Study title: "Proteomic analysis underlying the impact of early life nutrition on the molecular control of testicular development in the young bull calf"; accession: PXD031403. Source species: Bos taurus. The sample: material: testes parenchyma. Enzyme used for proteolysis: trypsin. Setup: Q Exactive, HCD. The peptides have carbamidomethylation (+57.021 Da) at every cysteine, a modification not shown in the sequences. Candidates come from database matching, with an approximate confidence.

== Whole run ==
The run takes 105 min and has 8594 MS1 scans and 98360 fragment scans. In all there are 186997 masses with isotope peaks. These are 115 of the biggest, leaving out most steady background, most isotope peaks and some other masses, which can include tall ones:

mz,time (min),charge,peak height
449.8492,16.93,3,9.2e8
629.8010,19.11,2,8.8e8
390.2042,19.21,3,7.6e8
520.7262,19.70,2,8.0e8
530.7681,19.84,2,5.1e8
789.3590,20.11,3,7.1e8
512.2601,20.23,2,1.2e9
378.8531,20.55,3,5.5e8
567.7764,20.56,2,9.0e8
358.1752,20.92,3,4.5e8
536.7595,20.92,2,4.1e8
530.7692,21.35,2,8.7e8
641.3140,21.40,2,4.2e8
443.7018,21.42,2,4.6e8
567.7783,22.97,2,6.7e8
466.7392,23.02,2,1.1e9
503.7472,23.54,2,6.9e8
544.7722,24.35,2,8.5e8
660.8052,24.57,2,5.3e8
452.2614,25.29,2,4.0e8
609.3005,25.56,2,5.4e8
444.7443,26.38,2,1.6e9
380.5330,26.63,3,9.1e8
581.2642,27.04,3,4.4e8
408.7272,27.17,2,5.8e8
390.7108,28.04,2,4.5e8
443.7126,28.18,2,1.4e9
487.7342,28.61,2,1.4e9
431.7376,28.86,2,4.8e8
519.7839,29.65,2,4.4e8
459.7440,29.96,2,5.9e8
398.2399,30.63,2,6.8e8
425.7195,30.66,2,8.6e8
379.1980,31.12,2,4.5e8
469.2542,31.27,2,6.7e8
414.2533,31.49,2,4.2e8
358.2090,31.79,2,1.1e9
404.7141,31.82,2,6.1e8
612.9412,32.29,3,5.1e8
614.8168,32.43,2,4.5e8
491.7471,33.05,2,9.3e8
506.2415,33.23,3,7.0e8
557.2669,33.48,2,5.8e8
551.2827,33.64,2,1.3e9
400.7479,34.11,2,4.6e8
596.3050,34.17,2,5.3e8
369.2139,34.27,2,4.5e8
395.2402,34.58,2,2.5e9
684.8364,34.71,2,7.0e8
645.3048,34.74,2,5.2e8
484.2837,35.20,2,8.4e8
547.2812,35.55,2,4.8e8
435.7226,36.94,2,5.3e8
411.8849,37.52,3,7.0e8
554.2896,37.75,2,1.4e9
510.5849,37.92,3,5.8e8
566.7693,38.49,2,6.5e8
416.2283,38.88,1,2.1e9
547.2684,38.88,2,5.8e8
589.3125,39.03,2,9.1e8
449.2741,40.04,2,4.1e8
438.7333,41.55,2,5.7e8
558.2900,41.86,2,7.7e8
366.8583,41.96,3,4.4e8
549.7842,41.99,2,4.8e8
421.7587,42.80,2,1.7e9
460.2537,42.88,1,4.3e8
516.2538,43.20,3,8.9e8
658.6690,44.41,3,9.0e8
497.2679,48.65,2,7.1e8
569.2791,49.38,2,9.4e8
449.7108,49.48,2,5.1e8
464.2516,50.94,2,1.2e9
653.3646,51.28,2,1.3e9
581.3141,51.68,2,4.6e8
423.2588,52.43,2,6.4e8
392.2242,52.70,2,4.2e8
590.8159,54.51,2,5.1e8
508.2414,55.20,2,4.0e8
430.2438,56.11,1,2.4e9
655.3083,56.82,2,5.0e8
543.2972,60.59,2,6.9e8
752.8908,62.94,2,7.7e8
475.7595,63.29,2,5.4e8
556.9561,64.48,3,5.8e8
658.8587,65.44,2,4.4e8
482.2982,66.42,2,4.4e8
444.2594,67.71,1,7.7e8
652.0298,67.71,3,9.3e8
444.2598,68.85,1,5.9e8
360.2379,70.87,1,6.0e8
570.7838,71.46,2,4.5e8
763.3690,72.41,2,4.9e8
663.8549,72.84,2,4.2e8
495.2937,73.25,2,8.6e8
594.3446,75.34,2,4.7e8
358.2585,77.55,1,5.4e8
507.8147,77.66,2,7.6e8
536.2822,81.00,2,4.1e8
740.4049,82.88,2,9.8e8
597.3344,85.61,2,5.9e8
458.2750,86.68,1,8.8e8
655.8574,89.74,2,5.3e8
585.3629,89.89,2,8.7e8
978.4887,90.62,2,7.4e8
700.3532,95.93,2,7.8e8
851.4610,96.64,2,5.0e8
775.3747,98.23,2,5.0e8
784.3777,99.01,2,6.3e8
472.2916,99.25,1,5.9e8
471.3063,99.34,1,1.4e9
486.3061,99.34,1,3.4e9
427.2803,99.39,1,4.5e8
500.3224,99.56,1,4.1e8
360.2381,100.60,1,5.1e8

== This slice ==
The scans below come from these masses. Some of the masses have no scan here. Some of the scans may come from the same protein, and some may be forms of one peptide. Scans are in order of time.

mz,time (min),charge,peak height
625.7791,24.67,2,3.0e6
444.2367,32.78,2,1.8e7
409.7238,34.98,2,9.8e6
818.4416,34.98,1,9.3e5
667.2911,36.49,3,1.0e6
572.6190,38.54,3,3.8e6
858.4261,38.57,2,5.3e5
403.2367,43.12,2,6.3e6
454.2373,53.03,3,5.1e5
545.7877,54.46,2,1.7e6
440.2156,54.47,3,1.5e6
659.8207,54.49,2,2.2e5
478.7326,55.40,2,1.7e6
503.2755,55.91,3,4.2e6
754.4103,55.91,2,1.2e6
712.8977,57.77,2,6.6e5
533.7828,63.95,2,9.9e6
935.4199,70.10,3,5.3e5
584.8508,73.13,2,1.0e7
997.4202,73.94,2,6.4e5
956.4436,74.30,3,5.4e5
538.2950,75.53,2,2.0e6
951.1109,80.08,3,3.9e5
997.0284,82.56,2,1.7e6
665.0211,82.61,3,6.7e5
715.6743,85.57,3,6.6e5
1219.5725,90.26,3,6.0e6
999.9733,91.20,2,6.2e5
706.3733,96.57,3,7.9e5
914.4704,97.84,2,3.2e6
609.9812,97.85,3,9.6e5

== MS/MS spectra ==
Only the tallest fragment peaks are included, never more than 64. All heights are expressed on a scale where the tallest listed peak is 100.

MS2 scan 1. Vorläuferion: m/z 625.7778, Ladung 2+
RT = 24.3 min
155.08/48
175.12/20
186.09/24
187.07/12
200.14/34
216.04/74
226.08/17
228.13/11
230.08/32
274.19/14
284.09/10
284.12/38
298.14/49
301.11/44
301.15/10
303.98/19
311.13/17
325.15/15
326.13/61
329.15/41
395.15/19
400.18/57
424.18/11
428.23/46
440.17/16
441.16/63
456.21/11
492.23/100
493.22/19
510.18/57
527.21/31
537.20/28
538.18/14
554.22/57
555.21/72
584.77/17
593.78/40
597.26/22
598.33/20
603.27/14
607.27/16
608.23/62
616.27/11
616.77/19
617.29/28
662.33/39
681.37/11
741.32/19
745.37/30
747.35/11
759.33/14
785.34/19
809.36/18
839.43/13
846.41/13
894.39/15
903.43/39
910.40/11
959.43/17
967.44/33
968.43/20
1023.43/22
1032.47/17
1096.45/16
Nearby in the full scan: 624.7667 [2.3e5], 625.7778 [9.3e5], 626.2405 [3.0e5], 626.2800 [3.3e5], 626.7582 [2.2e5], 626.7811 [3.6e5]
Peak identities: y1 at 175.12 | y4 at 492.23 | y6 at 662.33 | y7 at 809.36 | y8 at 910.40 | y9 at 967.44 | y10 at 1096.45 | y11++ at 597.26 | b2 at 155.08 | b3 at 284.12 | b8 at 759.33 | y9-CH4SO at 903.43 | y10-CH4SO at 1032.47 | b5-H2O at 424.18 | b8-H2O at 741.32 | prec-CH4SO++ at 593.78 | prec-H2O++ at 616.77
Proposed peptide: GPEGTM[Oxidation]GLPGM[Dioxidation]R
Confidence in the match: probable
Runners-up: none in contention

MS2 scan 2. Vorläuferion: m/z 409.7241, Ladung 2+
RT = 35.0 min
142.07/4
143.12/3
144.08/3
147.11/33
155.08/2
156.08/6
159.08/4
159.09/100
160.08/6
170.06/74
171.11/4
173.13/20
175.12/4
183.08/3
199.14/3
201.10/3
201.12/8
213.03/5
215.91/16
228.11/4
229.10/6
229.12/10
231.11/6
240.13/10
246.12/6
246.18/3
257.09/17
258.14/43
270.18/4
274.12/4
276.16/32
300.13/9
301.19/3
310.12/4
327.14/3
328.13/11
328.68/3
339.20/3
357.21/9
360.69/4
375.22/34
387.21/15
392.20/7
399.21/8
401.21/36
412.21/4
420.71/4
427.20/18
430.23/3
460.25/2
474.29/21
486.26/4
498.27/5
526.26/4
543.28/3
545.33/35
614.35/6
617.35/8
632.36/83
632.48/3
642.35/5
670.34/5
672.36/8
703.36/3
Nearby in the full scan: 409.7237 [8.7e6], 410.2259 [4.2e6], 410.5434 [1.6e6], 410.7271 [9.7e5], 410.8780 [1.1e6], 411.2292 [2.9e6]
Peak identities: y1 at 147.11 | y2 at 276.16 | y3 at 375.22 | y4 at 474.29 | y5 at 545.33 | y6 at 632.36 | b2 at 274.12 | y2-H2O at 258.14 | y3-H2O at 357.21 | y6-H2O at 614.35 | b3-H2O at 327.14 | a2 at 246.12 | prec-NH3++ at 401.21 | int AV-CO at 143.12 | int SA at 159.08 | int AV at 171.11 | int VV at 199.14 | int VE-CO at 201.12 | int VE at 229.12 | int AVV at 270.18 | immonium W at 159.09
Proposed peptide: WSAVVEK
Confidence in the match: secure
Runners-up: none in contention

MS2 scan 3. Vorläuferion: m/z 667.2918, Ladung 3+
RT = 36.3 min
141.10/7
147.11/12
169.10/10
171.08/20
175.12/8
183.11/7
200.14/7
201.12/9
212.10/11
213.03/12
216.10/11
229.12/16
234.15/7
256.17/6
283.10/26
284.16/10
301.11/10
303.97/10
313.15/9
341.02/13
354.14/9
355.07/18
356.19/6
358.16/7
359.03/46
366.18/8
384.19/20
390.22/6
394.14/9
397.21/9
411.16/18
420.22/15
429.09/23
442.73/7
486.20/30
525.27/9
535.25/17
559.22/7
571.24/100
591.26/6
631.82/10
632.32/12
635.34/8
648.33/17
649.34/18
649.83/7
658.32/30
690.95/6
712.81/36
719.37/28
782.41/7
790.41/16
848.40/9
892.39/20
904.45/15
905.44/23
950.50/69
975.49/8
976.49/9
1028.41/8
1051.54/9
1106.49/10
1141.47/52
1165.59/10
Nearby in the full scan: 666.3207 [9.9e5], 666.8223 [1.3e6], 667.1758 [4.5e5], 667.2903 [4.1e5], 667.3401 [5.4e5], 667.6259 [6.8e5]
Peak identities: y1 at 175.12 | y8++ at 486.20 | y9 at 1028.41 | y10 at 1141.47 | y10++ at 571.24 | y13++ at 712.81 | b3 at 301.11 | b3-H2O at 283.10 | b4-H2O at 354.14 | b5-H2O at 411.16 | b6-NH3 at 559.22 | int P[Oxidation]GI at 284.16 | int P[Oxidation]GIP[Oxidation] at 397.21
Proposed peptide: EGNAGFP[Oxidation]GIP[Oxidation]GP[Oxidation]P[Oxidation]GHSCER
Confidence in the match: outside chance
Runners-up: none in contention

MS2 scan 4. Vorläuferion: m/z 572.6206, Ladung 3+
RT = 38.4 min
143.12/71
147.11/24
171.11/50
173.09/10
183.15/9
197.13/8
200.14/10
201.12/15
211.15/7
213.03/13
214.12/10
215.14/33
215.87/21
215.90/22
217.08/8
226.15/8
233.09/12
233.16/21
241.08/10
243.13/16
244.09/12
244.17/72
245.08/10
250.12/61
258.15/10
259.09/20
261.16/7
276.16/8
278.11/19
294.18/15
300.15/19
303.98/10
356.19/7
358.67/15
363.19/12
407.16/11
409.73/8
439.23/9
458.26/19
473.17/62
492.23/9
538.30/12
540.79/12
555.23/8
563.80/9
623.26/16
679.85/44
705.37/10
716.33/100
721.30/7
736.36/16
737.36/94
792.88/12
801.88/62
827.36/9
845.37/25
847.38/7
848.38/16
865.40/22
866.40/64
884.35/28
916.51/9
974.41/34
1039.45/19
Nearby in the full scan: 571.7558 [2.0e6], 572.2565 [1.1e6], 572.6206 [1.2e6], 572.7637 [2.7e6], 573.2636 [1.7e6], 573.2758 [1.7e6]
Peak identities: y1 at 147.11 | y2 at 276.16 | y7 at 847.38 | y11++ at 679.85 | y12++ at 737.36 | y13++ at 801.88 | b2 at 243.13 | y2-H2O at 258.15 | y13-H2O++ at 792.88 | a2 at 215.14
Proposed peptide: IEDIRLEQENEAEK
Confidence in the match: probable
Runners-up: none in contention
Looks chimeric with: GLEEPEMDPK, 2+, precursor 572.76. Ions: b2 at 171.11 | y2 at 244.17 | b3 at 300.15 | y6 at 716.33 | y7 at 845.37 | y8 at 974.41

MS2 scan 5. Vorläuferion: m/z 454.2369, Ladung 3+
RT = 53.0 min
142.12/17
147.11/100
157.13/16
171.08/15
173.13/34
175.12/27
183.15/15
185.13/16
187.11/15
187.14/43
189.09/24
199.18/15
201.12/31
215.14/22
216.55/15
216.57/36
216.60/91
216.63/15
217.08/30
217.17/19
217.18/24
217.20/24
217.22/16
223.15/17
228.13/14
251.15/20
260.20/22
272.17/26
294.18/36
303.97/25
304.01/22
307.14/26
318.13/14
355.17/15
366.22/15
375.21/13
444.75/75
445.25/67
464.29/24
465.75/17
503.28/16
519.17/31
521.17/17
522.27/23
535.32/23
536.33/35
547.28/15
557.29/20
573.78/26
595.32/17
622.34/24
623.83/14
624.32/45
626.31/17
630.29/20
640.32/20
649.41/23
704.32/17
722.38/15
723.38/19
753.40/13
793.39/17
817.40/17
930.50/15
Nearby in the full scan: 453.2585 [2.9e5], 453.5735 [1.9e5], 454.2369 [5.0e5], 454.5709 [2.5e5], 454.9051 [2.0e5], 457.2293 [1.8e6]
Peak identities: y1 at 147.11 | y2 at 307.14 | y4 at 557.29 | y5 at 704.32 | y6 at 817.40 | y7 at 930.50 | y7++ at 465.75 | y9++ at 573.78 | y10++ at 624.32 | b2 at 215.14 | y5-CH4SO at 640.32 | a2 at 187.14 | int TSE at 318.13
Proposed peptide: LTSELIM[Oxidation]HICK
Confidence in the match: secure
Runners-up: none in contention

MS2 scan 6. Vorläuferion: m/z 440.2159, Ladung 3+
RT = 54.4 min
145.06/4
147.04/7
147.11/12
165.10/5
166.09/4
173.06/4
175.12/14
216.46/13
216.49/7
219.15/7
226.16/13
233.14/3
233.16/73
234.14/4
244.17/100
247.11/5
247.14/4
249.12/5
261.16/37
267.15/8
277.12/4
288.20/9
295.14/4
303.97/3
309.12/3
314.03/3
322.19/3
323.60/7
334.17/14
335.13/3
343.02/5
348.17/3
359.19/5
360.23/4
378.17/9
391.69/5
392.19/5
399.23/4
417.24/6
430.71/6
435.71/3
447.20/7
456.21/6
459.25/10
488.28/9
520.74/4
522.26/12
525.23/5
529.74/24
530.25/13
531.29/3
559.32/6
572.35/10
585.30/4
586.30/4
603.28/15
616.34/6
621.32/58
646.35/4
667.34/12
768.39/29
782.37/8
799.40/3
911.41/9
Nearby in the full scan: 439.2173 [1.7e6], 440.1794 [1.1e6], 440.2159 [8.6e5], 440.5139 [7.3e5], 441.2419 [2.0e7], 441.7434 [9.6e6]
Peak identities: y1 at 175.12 | y2 at 322.19 | y3 at 459.25 | y5 at 667.34 | y5++ at 334.17 | y6 at 782.37 | y6++ at 391.69 | y7 at 911.41 | y7++ at 456.21 | y8++ at 529.74 | y9++ at 603.28 | b2 at 261.16 | y7-H2O++ at 447.20 | y8-H2O++ at 520.74 | a2 at 233.16
Proposed peptide: IFFEDHAHFR
Confidence in the match: secure
Runners-up: none in contention

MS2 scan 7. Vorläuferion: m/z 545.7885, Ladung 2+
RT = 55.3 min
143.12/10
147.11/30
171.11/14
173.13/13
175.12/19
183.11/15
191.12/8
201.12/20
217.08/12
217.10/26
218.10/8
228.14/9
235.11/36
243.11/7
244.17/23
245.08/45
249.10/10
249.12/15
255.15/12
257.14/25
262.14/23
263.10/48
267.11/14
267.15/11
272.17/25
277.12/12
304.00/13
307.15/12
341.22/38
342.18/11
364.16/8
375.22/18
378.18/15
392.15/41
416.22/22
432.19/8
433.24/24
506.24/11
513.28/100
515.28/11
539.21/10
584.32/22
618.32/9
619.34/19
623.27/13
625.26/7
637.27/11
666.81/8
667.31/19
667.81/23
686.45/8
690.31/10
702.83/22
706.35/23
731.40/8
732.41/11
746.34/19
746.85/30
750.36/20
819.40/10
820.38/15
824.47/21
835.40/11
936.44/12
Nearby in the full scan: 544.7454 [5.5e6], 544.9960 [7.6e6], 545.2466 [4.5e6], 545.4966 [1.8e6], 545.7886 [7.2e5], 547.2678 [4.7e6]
Peak identities: y1 at 147.11 | y2 at 244.17 | y3 at 341.22 | y7 at 824.47 | b2 at 267.11 | b3 at 364.16 | b5 at 637.27 | b6 at 750.36 | b2-H2O at 249.10
Proposed peptide: [Acetyl]-SHPSWLPPK
Confidence in the match: probable
Runners-up: none in contention

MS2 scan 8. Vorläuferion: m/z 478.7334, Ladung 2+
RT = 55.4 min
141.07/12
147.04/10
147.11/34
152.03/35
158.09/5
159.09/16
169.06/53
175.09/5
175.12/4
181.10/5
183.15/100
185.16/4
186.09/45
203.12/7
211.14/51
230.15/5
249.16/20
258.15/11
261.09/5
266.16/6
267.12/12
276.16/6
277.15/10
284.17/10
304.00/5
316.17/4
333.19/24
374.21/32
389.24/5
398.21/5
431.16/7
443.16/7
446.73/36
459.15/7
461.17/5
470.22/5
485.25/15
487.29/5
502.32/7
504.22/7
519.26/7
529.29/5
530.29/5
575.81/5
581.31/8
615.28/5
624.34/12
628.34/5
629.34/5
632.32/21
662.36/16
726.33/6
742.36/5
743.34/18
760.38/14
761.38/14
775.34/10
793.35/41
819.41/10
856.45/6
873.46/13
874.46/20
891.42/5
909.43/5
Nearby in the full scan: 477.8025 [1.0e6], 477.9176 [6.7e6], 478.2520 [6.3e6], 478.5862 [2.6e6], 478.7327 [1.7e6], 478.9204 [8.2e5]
Peak identities: y1 at 147.11 | y2 at 276.16 | y3 at 389.24 | y4 at 502.32 | y5 at 662.36 | y2-H2O at 258.15 | b4-CH4SO at 504.22 | a2 at 267.12 | prec-CH4SO++ at 446.73 | prec-NH3++ at 470.22
Proposed peptide: M[Oxidation]FCLIEK
Confidence in the match: probable
Runners-up: none in contention
Looks chimeric with: GQPIYIQFSNHK, 3+, precursor 477.92. Ions: b2 at 186.09 | y2 at 284.17 | y3 at 398.21 | y4 at 485.25 | y5 at 632.32 | y6 at 760.38 | y7 at 873.46

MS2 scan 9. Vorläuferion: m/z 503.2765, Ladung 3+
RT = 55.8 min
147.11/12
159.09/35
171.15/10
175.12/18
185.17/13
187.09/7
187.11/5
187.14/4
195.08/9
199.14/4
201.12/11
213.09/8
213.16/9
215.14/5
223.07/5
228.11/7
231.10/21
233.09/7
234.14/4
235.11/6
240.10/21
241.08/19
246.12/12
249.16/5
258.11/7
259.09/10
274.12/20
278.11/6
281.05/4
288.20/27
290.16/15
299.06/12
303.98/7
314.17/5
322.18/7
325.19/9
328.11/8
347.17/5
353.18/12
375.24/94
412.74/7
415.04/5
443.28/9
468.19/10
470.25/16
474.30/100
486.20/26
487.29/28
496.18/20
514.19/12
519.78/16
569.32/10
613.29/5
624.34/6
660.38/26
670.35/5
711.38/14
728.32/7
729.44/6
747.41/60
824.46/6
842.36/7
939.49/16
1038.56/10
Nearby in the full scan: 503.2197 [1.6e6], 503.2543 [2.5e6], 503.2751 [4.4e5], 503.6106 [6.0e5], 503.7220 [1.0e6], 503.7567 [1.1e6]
Peak identities: y1 at 147.11 | y2 at 234.14 | y5 at 487.29 | y6 at 624.34 | y7 at 711.38 | y8 at 824.46 | y8++ at 412.74 | y9 at 939.49 | y9++ at 470.25 | y10 at 1038.56 | y10++ at 519.78 | y11++ at 569.32 | b2 at 258.11 | y4-NH3++ at 187.11 | b2-H2O at 240.10 | b2-NH3 at 241.08 | b3-H2O at 353.18 | int VVD at 314.17
Proposed peptide: EQIVVDLSHPGVSK
Confidence in the match: secure
Runners-up: none in contention

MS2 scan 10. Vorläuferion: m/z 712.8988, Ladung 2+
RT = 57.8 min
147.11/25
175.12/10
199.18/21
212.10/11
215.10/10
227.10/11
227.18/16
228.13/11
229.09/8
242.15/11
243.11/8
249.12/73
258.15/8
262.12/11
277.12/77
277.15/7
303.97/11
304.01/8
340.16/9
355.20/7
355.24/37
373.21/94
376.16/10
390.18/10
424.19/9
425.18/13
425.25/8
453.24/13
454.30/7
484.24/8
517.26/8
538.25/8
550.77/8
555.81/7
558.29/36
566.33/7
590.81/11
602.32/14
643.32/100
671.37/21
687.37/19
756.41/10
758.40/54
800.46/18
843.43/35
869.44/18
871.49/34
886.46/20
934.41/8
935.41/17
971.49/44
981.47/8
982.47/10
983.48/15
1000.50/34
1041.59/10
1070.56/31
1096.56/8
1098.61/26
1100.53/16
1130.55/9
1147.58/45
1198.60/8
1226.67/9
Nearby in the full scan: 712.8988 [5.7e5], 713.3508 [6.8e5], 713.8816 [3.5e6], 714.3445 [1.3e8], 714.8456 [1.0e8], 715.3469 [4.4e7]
Peak identities: y1 at 175.12 | y6 at 643.32 | y7 at 756.41 | y8 at 843.43 | y9 at 971.49 | y10 at 1070.56 | y11 at 1198.60 | b2 at 227.18 | b3 at 355.24 | b4 at 454.30 | y11-H2O++ at 590.81 | a2 at 199.18 | int SIPG at 355.20
Proposed peptide: LLQVQSIPGAENR
Confidence in the match: secure
Runners-up: none in contention
Looks chimeric with: FEFNQSLGQPEK, 2+, precursor 712.35. Ions: y1 at 147.11 | b2 at 277.12 | y3 at 373.21 | b3 at 424.19 | y5 at 558.29 | y6 at 671.37 | y7 at 758.40 | y8 at 886.46 | y9 at 1000.50 | y10 at 1147.58

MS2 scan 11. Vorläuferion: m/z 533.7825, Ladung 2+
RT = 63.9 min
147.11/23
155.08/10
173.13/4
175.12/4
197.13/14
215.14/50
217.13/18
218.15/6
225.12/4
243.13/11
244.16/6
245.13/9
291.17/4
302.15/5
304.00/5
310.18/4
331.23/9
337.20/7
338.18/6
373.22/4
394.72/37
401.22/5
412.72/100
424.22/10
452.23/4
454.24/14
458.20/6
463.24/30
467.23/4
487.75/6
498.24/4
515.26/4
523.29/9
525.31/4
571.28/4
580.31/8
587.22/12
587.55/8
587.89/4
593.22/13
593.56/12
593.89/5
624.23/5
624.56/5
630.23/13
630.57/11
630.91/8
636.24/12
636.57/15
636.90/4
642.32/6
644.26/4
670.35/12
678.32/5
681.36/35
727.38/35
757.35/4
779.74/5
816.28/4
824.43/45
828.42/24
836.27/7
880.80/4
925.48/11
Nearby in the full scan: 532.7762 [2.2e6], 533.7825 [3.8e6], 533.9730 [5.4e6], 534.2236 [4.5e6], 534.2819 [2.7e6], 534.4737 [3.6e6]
Peak identities: y1 at 147.11 | y2 at 310.18 | y3 at 424.22 | y4 at 523.29 | y5 at 670.35 | y6 at 727.38 | y7 at 824.43 | y7++ at 412.72 | b2 at 243.13 | b2-H2O at 225.12 | a2 at 215.14 | int PGF at 302.15 | int PGFV at 401.22 | int PGFVN at 515.26 | int PGFVNY at 678.32
Proposed peptide: ELPGFVNYK
Confidence in the match: secure
Runners-up: none in contention

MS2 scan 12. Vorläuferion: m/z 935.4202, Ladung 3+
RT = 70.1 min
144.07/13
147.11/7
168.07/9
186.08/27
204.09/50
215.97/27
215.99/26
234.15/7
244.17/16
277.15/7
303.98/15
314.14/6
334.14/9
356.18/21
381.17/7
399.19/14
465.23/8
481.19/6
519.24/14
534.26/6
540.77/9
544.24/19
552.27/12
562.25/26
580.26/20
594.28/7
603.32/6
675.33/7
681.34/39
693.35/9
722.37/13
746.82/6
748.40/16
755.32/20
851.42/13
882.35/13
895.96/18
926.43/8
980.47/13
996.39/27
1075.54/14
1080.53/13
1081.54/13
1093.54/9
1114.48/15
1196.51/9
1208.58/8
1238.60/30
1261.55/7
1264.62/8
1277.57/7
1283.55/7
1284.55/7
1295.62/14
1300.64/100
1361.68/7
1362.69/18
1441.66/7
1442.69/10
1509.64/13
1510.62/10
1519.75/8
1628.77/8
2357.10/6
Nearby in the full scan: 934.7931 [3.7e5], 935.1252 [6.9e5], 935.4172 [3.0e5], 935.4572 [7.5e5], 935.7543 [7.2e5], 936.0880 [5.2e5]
Peak identities: y1 at 147.11 | y2 at 234.15 | y8 at 882.35 | y9 at 996.39 | y11 at 1196.51 | y12 at 1283.55 | y14 at 1509.64 | y14++ at 755.32 | y24++ at 1284.55 | b5 at 552.27 | b7 at 722.37 | b8 at 851.42 | b9 at 980.47 | b10 at 1093.54 | b11 at 1208.58 | b12 at 1295.62 | y14-NH3++ at 746.82 | b5-H2O at 534.26 | b10-H2O at 1075.54 | int SPE at 314.14
Proposed peptide: VHSDLGIEELDSPESSLNGSEDMESK
Confidence in the match: secure
Runners-up: none in contention

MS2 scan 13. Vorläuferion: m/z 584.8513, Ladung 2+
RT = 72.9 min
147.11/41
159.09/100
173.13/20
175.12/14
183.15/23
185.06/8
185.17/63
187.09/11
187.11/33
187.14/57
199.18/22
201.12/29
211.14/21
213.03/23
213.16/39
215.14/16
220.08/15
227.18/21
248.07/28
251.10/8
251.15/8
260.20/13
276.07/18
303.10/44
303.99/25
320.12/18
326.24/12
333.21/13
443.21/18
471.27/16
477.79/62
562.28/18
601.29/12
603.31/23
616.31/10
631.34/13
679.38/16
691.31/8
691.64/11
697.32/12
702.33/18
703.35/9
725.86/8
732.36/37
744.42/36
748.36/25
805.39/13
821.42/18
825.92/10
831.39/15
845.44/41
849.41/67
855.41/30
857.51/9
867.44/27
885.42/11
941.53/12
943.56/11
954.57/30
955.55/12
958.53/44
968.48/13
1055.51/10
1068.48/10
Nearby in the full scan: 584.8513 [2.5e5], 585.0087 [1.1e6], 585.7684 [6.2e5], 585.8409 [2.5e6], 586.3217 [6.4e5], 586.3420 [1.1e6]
Peak identities: y1 at 147.11 | y2 at 260.20 | y5 at 631.34 | y6 at 744.42 | y7 at 857.51 | y8 at 954.57 | y8++ at 477.79 | b2 at 215.14 | a2 at 187.14
Proposed peptide: TLPLLENQIK
Confidence in the match: secure
Runners-up: none in contention
Looks chimeric with: LVILEGELER, 2+, precursor 585.84. Ions: y1 at 175.12 | b2 at 213.16 | b3 at 326.24 | y5 at 603.31 | y6 at 732.36 | y7 at 845.44

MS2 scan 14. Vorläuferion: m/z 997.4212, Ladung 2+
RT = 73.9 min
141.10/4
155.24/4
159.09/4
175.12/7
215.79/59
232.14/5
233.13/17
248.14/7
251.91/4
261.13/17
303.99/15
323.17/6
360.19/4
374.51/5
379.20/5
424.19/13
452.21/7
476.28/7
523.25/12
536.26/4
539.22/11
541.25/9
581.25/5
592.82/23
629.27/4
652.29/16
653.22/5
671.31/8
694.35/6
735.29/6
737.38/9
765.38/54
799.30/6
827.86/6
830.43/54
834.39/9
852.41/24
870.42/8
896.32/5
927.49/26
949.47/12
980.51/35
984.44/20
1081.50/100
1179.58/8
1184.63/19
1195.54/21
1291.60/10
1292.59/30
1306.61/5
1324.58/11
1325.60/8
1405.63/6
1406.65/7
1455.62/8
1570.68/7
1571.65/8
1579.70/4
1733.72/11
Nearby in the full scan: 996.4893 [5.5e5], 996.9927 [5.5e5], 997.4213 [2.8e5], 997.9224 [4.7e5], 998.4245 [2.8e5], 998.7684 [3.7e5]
Peak identities: y1 at 175.12 | y2 at 232.14 | y3 at 379.20 | y5 at 671.31 | y8 at 984.44 | y9 at 1081.50 | y9++ at 541.25 | y10 at 1195.54 | y11 at 1324.58 | y12 at 1455.62 | y14 at 1733.72 | b2 at 261.13 | b3 at 424.19 | b4 at 539.22 | b6 at 799.30 | b3-CH4SO at 360.19 | b7-NH3 at 896.32 | a2 at 233.13
Proposed peptide: M[Oxidation]LYDMENPPTDEYFGR
Confidence in the match: secure
Runners-up: none in contention

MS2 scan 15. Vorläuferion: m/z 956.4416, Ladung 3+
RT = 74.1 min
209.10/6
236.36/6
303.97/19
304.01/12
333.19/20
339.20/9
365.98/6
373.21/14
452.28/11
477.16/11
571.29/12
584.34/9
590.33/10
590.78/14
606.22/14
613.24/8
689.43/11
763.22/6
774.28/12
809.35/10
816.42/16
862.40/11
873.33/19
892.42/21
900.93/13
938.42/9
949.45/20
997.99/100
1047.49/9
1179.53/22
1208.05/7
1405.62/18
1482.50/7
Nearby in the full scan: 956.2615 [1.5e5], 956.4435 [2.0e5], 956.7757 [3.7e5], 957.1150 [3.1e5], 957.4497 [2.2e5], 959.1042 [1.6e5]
Peak identities: y5 at 571.29 | y8 at 862.40 | y11 at 1179.53 | y13 at 1405.62 | y17++ at 900.93 | y18++ at 949.45 | y19++ at 997.99 | y20++ at 1047.49 | b7 at 774.28 | b8 at 873.33 | y17-NH3++ at 892.42 | int LQP at 339.20
Proposed peptide: GGM[Oxidation]DYAYVPPPGLQPEPGYGYAPNQGR
Confidence in the match: uncertain
Runners-up: none in contention

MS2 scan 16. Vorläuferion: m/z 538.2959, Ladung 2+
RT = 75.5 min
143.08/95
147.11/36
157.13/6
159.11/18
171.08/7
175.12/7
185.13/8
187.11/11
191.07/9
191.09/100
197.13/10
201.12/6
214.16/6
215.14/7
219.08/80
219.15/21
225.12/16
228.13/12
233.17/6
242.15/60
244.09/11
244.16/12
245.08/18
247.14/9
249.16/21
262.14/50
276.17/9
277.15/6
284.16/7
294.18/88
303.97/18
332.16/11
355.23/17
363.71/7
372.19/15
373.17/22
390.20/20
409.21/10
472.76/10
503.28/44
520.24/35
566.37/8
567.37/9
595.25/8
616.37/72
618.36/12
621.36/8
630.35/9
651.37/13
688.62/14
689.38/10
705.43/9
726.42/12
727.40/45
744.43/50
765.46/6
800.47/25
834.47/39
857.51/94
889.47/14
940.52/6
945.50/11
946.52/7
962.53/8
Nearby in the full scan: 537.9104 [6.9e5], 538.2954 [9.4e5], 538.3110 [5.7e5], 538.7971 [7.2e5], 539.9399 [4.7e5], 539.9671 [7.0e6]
Peak identities: y1 at 147.11 | y2 at 262.14 | y3 at 390.20 | y4 at 503.28 | y5 at 616.37 | y6 at 744.43 | y7 at 857.51 | b2 at 219.08 | b3 at 332.16 | y3-H2O at 372.19 | y3-NH3 at 373.17 | y6-H2O at 726.42 | y6-NH3 at 727.40 | y6-H2O++ at 363.71 | a2 at 191.09 | int LQ-CO at 214.16 | int LQ at 242.15 | int QD at 244.09 | int LQL at 355.23
Proposed peptide: SMLQLLQDK
Confidence in the match: secure
Runners-up: none in contention

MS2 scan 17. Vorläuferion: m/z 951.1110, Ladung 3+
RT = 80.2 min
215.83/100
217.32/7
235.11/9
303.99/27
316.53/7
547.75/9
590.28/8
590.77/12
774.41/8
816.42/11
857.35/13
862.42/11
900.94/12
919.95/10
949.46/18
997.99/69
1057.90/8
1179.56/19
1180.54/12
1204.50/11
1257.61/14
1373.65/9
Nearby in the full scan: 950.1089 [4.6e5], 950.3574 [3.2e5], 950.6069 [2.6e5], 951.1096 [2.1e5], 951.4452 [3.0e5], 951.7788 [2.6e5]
Peak identities: y8 at 862.42 | y11 at 1179.56 | y11++ at 590.28 | y17++ at 900.94 | y18++ at 949.46 | y19++ at 997.99 | b8 at 857.35
Proposed peptide: GGMDYAYVPPPGLQPEPGYGYAPNQGR
Confidence in the match: uncertain
Runners-up: none in contention

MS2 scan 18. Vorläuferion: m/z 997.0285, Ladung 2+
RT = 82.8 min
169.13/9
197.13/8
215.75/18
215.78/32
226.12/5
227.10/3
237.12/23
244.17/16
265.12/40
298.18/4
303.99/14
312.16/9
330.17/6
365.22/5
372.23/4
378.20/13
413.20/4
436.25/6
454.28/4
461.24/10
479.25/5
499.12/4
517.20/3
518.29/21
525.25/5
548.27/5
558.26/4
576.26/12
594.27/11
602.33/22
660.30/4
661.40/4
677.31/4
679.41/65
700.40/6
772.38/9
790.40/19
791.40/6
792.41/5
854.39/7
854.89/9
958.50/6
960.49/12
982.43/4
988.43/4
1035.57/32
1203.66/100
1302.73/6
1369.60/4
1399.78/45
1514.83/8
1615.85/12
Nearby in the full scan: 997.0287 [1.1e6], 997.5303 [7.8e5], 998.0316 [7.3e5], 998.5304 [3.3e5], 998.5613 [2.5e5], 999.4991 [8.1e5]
Peak identities: y2 at 244.17 | y3 at 372.23 | y6 at 679.41 | y9 at 1035.57 | y9++ at 518.29 | y11 at 1203.66 | y11++ at 602.33 | y12 at 1302.73 | y13 at 1399.78 | y13++ at 700.40 | y14 at 1514.83 | y15 at 1615.85 | b2 at 265.12 | b3 at 378.20 | b4 at 479.25 | b5 at 594.27 | b7 at 790.40 | b9 at 958.50 | b4-H2O at 461.24 | b5-H2O at 576.26 | b7-H2O at 772.38 | a2 at 237.12 | int PV-CO at 169.13 | int PV at 197.13 | int QP at 226.12 | int DPV at 312.16 | int ITD at 330.17 | int PVPA at 365.22 | int PPLQ at 436.25 | int PAPCV at 525.25
Proposed peptide: TYITDPVPAPCVPPLQPK
Confidence in the match: secure
Runners-up: none in contention

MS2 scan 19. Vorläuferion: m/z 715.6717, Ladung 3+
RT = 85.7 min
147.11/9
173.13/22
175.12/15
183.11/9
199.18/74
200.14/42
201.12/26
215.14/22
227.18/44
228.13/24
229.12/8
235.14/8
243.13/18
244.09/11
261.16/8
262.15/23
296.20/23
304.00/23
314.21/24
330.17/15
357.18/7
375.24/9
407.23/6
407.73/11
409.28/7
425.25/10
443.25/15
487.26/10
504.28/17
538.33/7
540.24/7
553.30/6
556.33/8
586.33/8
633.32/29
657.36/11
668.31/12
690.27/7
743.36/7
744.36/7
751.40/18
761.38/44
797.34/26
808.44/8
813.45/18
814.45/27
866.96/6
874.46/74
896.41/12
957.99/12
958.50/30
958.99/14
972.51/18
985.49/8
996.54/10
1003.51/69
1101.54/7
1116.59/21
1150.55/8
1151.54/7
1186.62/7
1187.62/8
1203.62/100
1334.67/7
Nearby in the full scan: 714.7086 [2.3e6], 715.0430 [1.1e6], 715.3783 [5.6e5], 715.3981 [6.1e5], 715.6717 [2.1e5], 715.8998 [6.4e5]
Peak identities: y1 at 175.12 | y2 at 262.15 | y4 at 540.24 | y6 at 797.34 | y7 at 896.41 | b2 at 243.13 | b4 at 443.25 | a2 at 215.14
Proposed peptide: EIISTIEGEEFVEQYDSR with an M+1 precursor
Confidence in the match: probable
Runners-up: none in contention

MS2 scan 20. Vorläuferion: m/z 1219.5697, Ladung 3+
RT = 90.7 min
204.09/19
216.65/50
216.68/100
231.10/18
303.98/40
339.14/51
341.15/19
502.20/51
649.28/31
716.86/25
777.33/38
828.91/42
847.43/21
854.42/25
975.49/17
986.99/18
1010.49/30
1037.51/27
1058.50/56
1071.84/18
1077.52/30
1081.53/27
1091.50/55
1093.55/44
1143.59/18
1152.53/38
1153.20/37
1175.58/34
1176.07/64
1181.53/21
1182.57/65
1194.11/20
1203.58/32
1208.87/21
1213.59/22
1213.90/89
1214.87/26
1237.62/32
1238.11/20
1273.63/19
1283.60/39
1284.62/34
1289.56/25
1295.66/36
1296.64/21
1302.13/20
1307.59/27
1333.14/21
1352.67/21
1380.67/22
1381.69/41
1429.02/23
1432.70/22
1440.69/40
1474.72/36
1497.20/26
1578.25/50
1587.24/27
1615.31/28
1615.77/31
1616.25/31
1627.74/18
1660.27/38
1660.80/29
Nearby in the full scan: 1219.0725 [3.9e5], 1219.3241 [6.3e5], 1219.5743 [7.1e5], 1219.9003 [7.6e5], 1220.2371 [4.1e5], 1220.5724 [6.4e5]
Peak identities: y7 at 847.43 | y8 at 1010.49 | y9 at 1081.53 | y10 at 1182.57 | y11 at 1295.66 | y12 at 1432.70 | y12++ at 716.86 | y14++ at 854.42 | y16++ at 975.49 | y20++ at 1175.58 | y22++ at 1283.60 | y23++ at 1333.14 | y25++ at 1440.69 | y27++ at 1578.25 | b3 at 339.14 | b4 at 502.20 | b5 at 649.28 | b6 at 777.33 | b9 at 1091.50 | b11 at 1307.59 | b20++ at 1181.53 | b11-H2O at 1289.56 | prec-NH3+++ at 1213.90 | y20++ isotope at 1176.07
Proposed peptide: SNHYFQSQVSEPSTDEIFQHLTAYQQEVSTR
Confidence in the match: secure
Runners-up: none in contention

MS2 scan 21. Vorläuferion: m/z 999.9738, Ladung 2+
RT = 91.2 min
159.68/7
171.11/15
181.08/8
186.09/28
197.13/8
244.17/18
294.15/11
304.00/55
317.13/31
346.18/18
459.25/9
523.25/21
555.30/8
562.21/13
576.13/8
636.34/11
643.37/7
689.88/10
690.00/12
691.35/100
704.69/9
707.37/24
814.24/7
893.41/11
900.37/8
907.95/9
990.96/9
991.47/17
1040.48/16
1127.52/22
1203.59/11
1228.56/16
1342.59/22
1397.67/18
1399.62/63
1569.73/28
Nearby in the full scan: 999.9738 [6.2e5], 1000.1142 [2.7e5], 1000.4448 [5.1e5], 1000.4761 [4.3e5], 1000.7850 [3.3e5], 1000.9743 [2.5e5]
Peak identities: y4 at 346.18 | y7 at 691.35 | y9 at 893.41 | y10 at 1040.48 | y11 at 1127.52 | y12 at 1228.56 | y13 at 1342.59 | y14 at 1399.62 | y16 at 1569.73 | b2 at 186.09 | b3 at 317.13 | prec-H2O++ at 990.96 | prec-NH3++ at 991.47
Proposed peptide: GQMLGLGNTSFSDPFTGGGR
Confidence in the match: secure
Runners-up: none in contention
Looks chimeric with: VAAPEGYDCYFDNVGGEFSNVAITQM[Oxidation]K, 3+, precursor 1000.12. Ions: b2 at 171.11 | y2 at 294.15 | y4 at 523.25 | y5 at 636.34 | y6 at 707.37 | y13 at 1397.67

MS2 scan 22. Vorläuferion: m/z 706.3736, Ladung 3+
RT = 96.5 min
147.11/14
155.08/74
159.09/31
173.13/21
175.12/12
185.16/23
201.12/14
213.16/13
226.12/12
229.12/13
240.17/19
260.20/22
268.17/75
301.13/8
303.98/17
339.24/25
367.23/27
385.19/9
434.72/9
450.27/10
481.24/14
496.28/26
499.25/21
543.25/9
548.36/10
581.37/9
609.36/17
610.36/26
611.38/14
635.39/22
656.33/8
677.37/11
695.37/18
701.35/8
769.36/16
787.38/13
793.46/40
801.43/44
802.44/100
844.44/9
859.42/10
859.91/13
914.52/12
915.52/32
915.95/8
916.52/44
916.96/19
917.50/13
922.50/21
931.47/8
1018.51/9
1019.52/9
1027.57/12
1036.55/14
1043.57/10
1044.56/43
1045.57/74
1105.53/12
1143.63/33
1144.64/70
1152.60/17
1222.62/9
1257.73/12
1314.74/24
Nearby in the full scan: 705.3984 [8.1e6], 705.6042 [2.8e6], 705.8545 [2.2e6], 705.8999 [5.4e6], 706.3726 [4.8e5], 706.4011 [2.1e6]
Peak identities: y1 at 175.12 | y4 at 548.36 | y5 at 635.39 | y7 at 793.46 | y8 at 922.50 | y9 at 1036.55 | y10 at 1222.62 | b2 at 201.12 | y9-NH3 at 1019.52 | a2 at 173.13 | immonium W at 159.09
Proposed peptide: TVPQTATPVWNESASFLIR
Confidence in the match: probable
Runners-up: none in contention
Looks chimeric with: PGIVELPSLEDLK, 2+, precursor 705.40. Ions: y1 at 147.11 | b2 at 155.08 | y2 at 260.20 | b3 at 268.17 | b4 at 367.23 | b5 at 496.28 | b6 at 609.36 | y7 at 801.43 | y8 at 914.52 | y9 at 1043.57

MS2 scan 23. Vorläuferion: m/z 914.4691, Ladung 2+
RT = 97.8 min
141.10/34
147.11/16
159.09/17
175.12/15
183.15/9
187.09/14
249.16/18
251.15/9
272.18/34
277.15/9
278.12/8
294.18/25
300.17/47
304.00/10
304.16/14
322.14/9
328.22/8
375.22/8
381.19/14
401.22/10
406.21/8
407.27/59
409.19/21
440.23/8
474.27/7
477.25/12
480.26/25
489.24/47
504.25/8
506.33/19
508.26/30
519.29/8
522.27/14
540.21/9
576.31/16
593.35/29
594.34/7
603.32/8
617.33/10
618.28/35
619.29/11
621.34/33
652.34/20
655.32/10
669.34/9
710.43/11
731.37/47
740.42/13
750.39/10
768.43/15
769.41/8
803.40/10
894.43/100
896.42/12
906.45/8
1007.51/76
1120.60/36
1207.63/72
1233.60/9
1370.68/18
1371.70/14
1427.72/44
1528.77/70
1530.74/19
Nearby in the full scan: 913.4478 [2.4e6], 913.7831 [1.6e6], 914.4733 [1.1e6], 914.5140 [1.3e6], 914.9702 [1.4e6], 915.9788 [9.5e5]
Peak identities: y1 at 175.12 | y2 at 304.16 | y4 at 489.24 | y5 at 618.28 | y6 at 731.37 | y7 at 894.43 | y8 at 1007.51 | y9 at 1120.60 | y10 at 1207.63 | y11 at 1370.68 | y12 at 1427.72 | y13 at 1528.77 | b2 at 300.17 | b3 at 401.22 | b4-H2O at 440.23 | b7-H2O at 803.40 | a2 at 272.18 | int LY-CO at 249.16 | int LY at 277.15 | int TGY at 322.14 | immonium W at 159.09
Proposed peptide: LWTGYSLLYLEGQER
Confidence in the match: secure
Runners-up: none in contention

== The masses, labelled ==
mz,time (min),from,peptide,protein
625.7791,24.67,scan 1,GPEGTM[Oxidation]GLPGM[Dioxidation]R,COL4A4
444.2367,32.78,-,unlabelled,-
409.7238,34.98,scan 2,WSAVVEK,MX1
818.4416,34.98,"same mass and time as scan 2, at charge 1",WSAVVEK,MX1
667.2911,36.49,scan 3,EGNAGFP[Oxidation]GIP[Oxidation]GP[Oxidation]P[Oxidation]GHSCER (only a guess),"COL4A4, if the peptide is right"
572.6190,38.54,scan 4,IEDIRLEQENEAEK,MX1
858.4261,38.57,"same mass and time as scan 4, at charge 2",IEDIRLEQENEAEK,MX1
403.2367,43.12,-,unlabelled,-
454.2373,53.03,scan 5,LTSELIM[Oxidation]HICK,MX1
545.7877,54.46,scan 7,[Acetyl]-SHPSWLPPK,LPP
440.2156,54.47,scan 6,IFFEDHAHFR,MX1
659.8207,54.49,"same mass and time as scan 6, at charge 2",IFFEDHAHFR,MX1
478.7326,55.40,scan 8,M[Oxidation]FCLIEK,MX1
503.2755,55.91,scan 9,EQIVVDLSHPGVSK,UGDH
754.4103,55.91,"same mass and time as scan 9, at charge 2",EQIVVDLSHPGVSK,UGDH
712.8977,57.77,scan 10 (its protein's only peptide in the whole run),LLQVQSIPGAENR,DCP1B (rests on one peptide)
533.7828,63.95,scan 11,ELPGFVNYK,MX1
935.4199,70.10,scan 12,VHSDLGIEELDSPESSLNGSEDMESK,MX1
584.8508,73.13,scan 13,TLPLLENQIK,MX1
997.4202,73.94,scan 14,M[Oxidation]LYDMENPPTDEYFGR,LPP
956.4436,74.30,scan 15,GGM[Oxidation]DYAYVPPPGLQPEPGYGYAPNQGR (uncertain),"LPP, if the peptide is right"
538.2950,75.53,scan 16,SMLQLLQDK,MX1
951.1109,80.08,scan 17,GGMDYAYVPPPGLQPEPGYGYAPNQGR (uncertain),"LPP, if the peptide is right"
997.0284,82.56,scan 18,TYITDPVPAPCVPPLQPK,LPP
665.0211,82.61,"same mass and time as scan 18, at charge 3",TYITDPVPAPCVPPLQPK,LPP
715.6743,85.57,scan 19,EIISTIEGEEFVEQYDSR with an M+1 precursor,MX1
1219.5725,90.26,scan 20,SNHYFQSQVSEPSTDEIFQHLTAYQQEVSTR,MX1
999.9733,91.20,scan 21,GQMLGLGNTSFSDPFTGGGR,PLAA
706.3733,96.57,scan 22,TVPQTATPVWNESASFLIR,ESYT1
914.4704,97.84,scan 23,LWTGYSLLYLEGQER,COL4A4
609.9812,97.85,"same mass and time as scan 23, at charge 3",LWTGYSLLYLEGQER,COL4A4

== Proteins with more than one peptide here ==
- Scans 1 and 23: 2 peptides of Collagen type IV alpha 4 chain (COL4A4, A0AAA9SRR2). These scans cover residues 1388-1399 and 1486-1500 of its 1689 residues. Scan 3 may belong here too.
- Scans 2, 4, 5, 6, 8, 11, 12, 13, 16, 19 and 20: 11 peptides of Interferon-induced GTP-binding protein Mx1 (MX1, P79135). These scans cover residues 2-27, 290-299, 316-336, 361-367, 374-391, 403-409, 433-441, 495-508, 547-577 and 601-609 of its 648 residues.
- Scans 7, 14 and 18: 3 peptides of LIM domain containing preferred translocation partner in lipoma (LPP, E1BMD6). These scans cover residues 2-10, 356-373 and 402-417 of its 614 residues. Scans 15 and 17 may belong here too.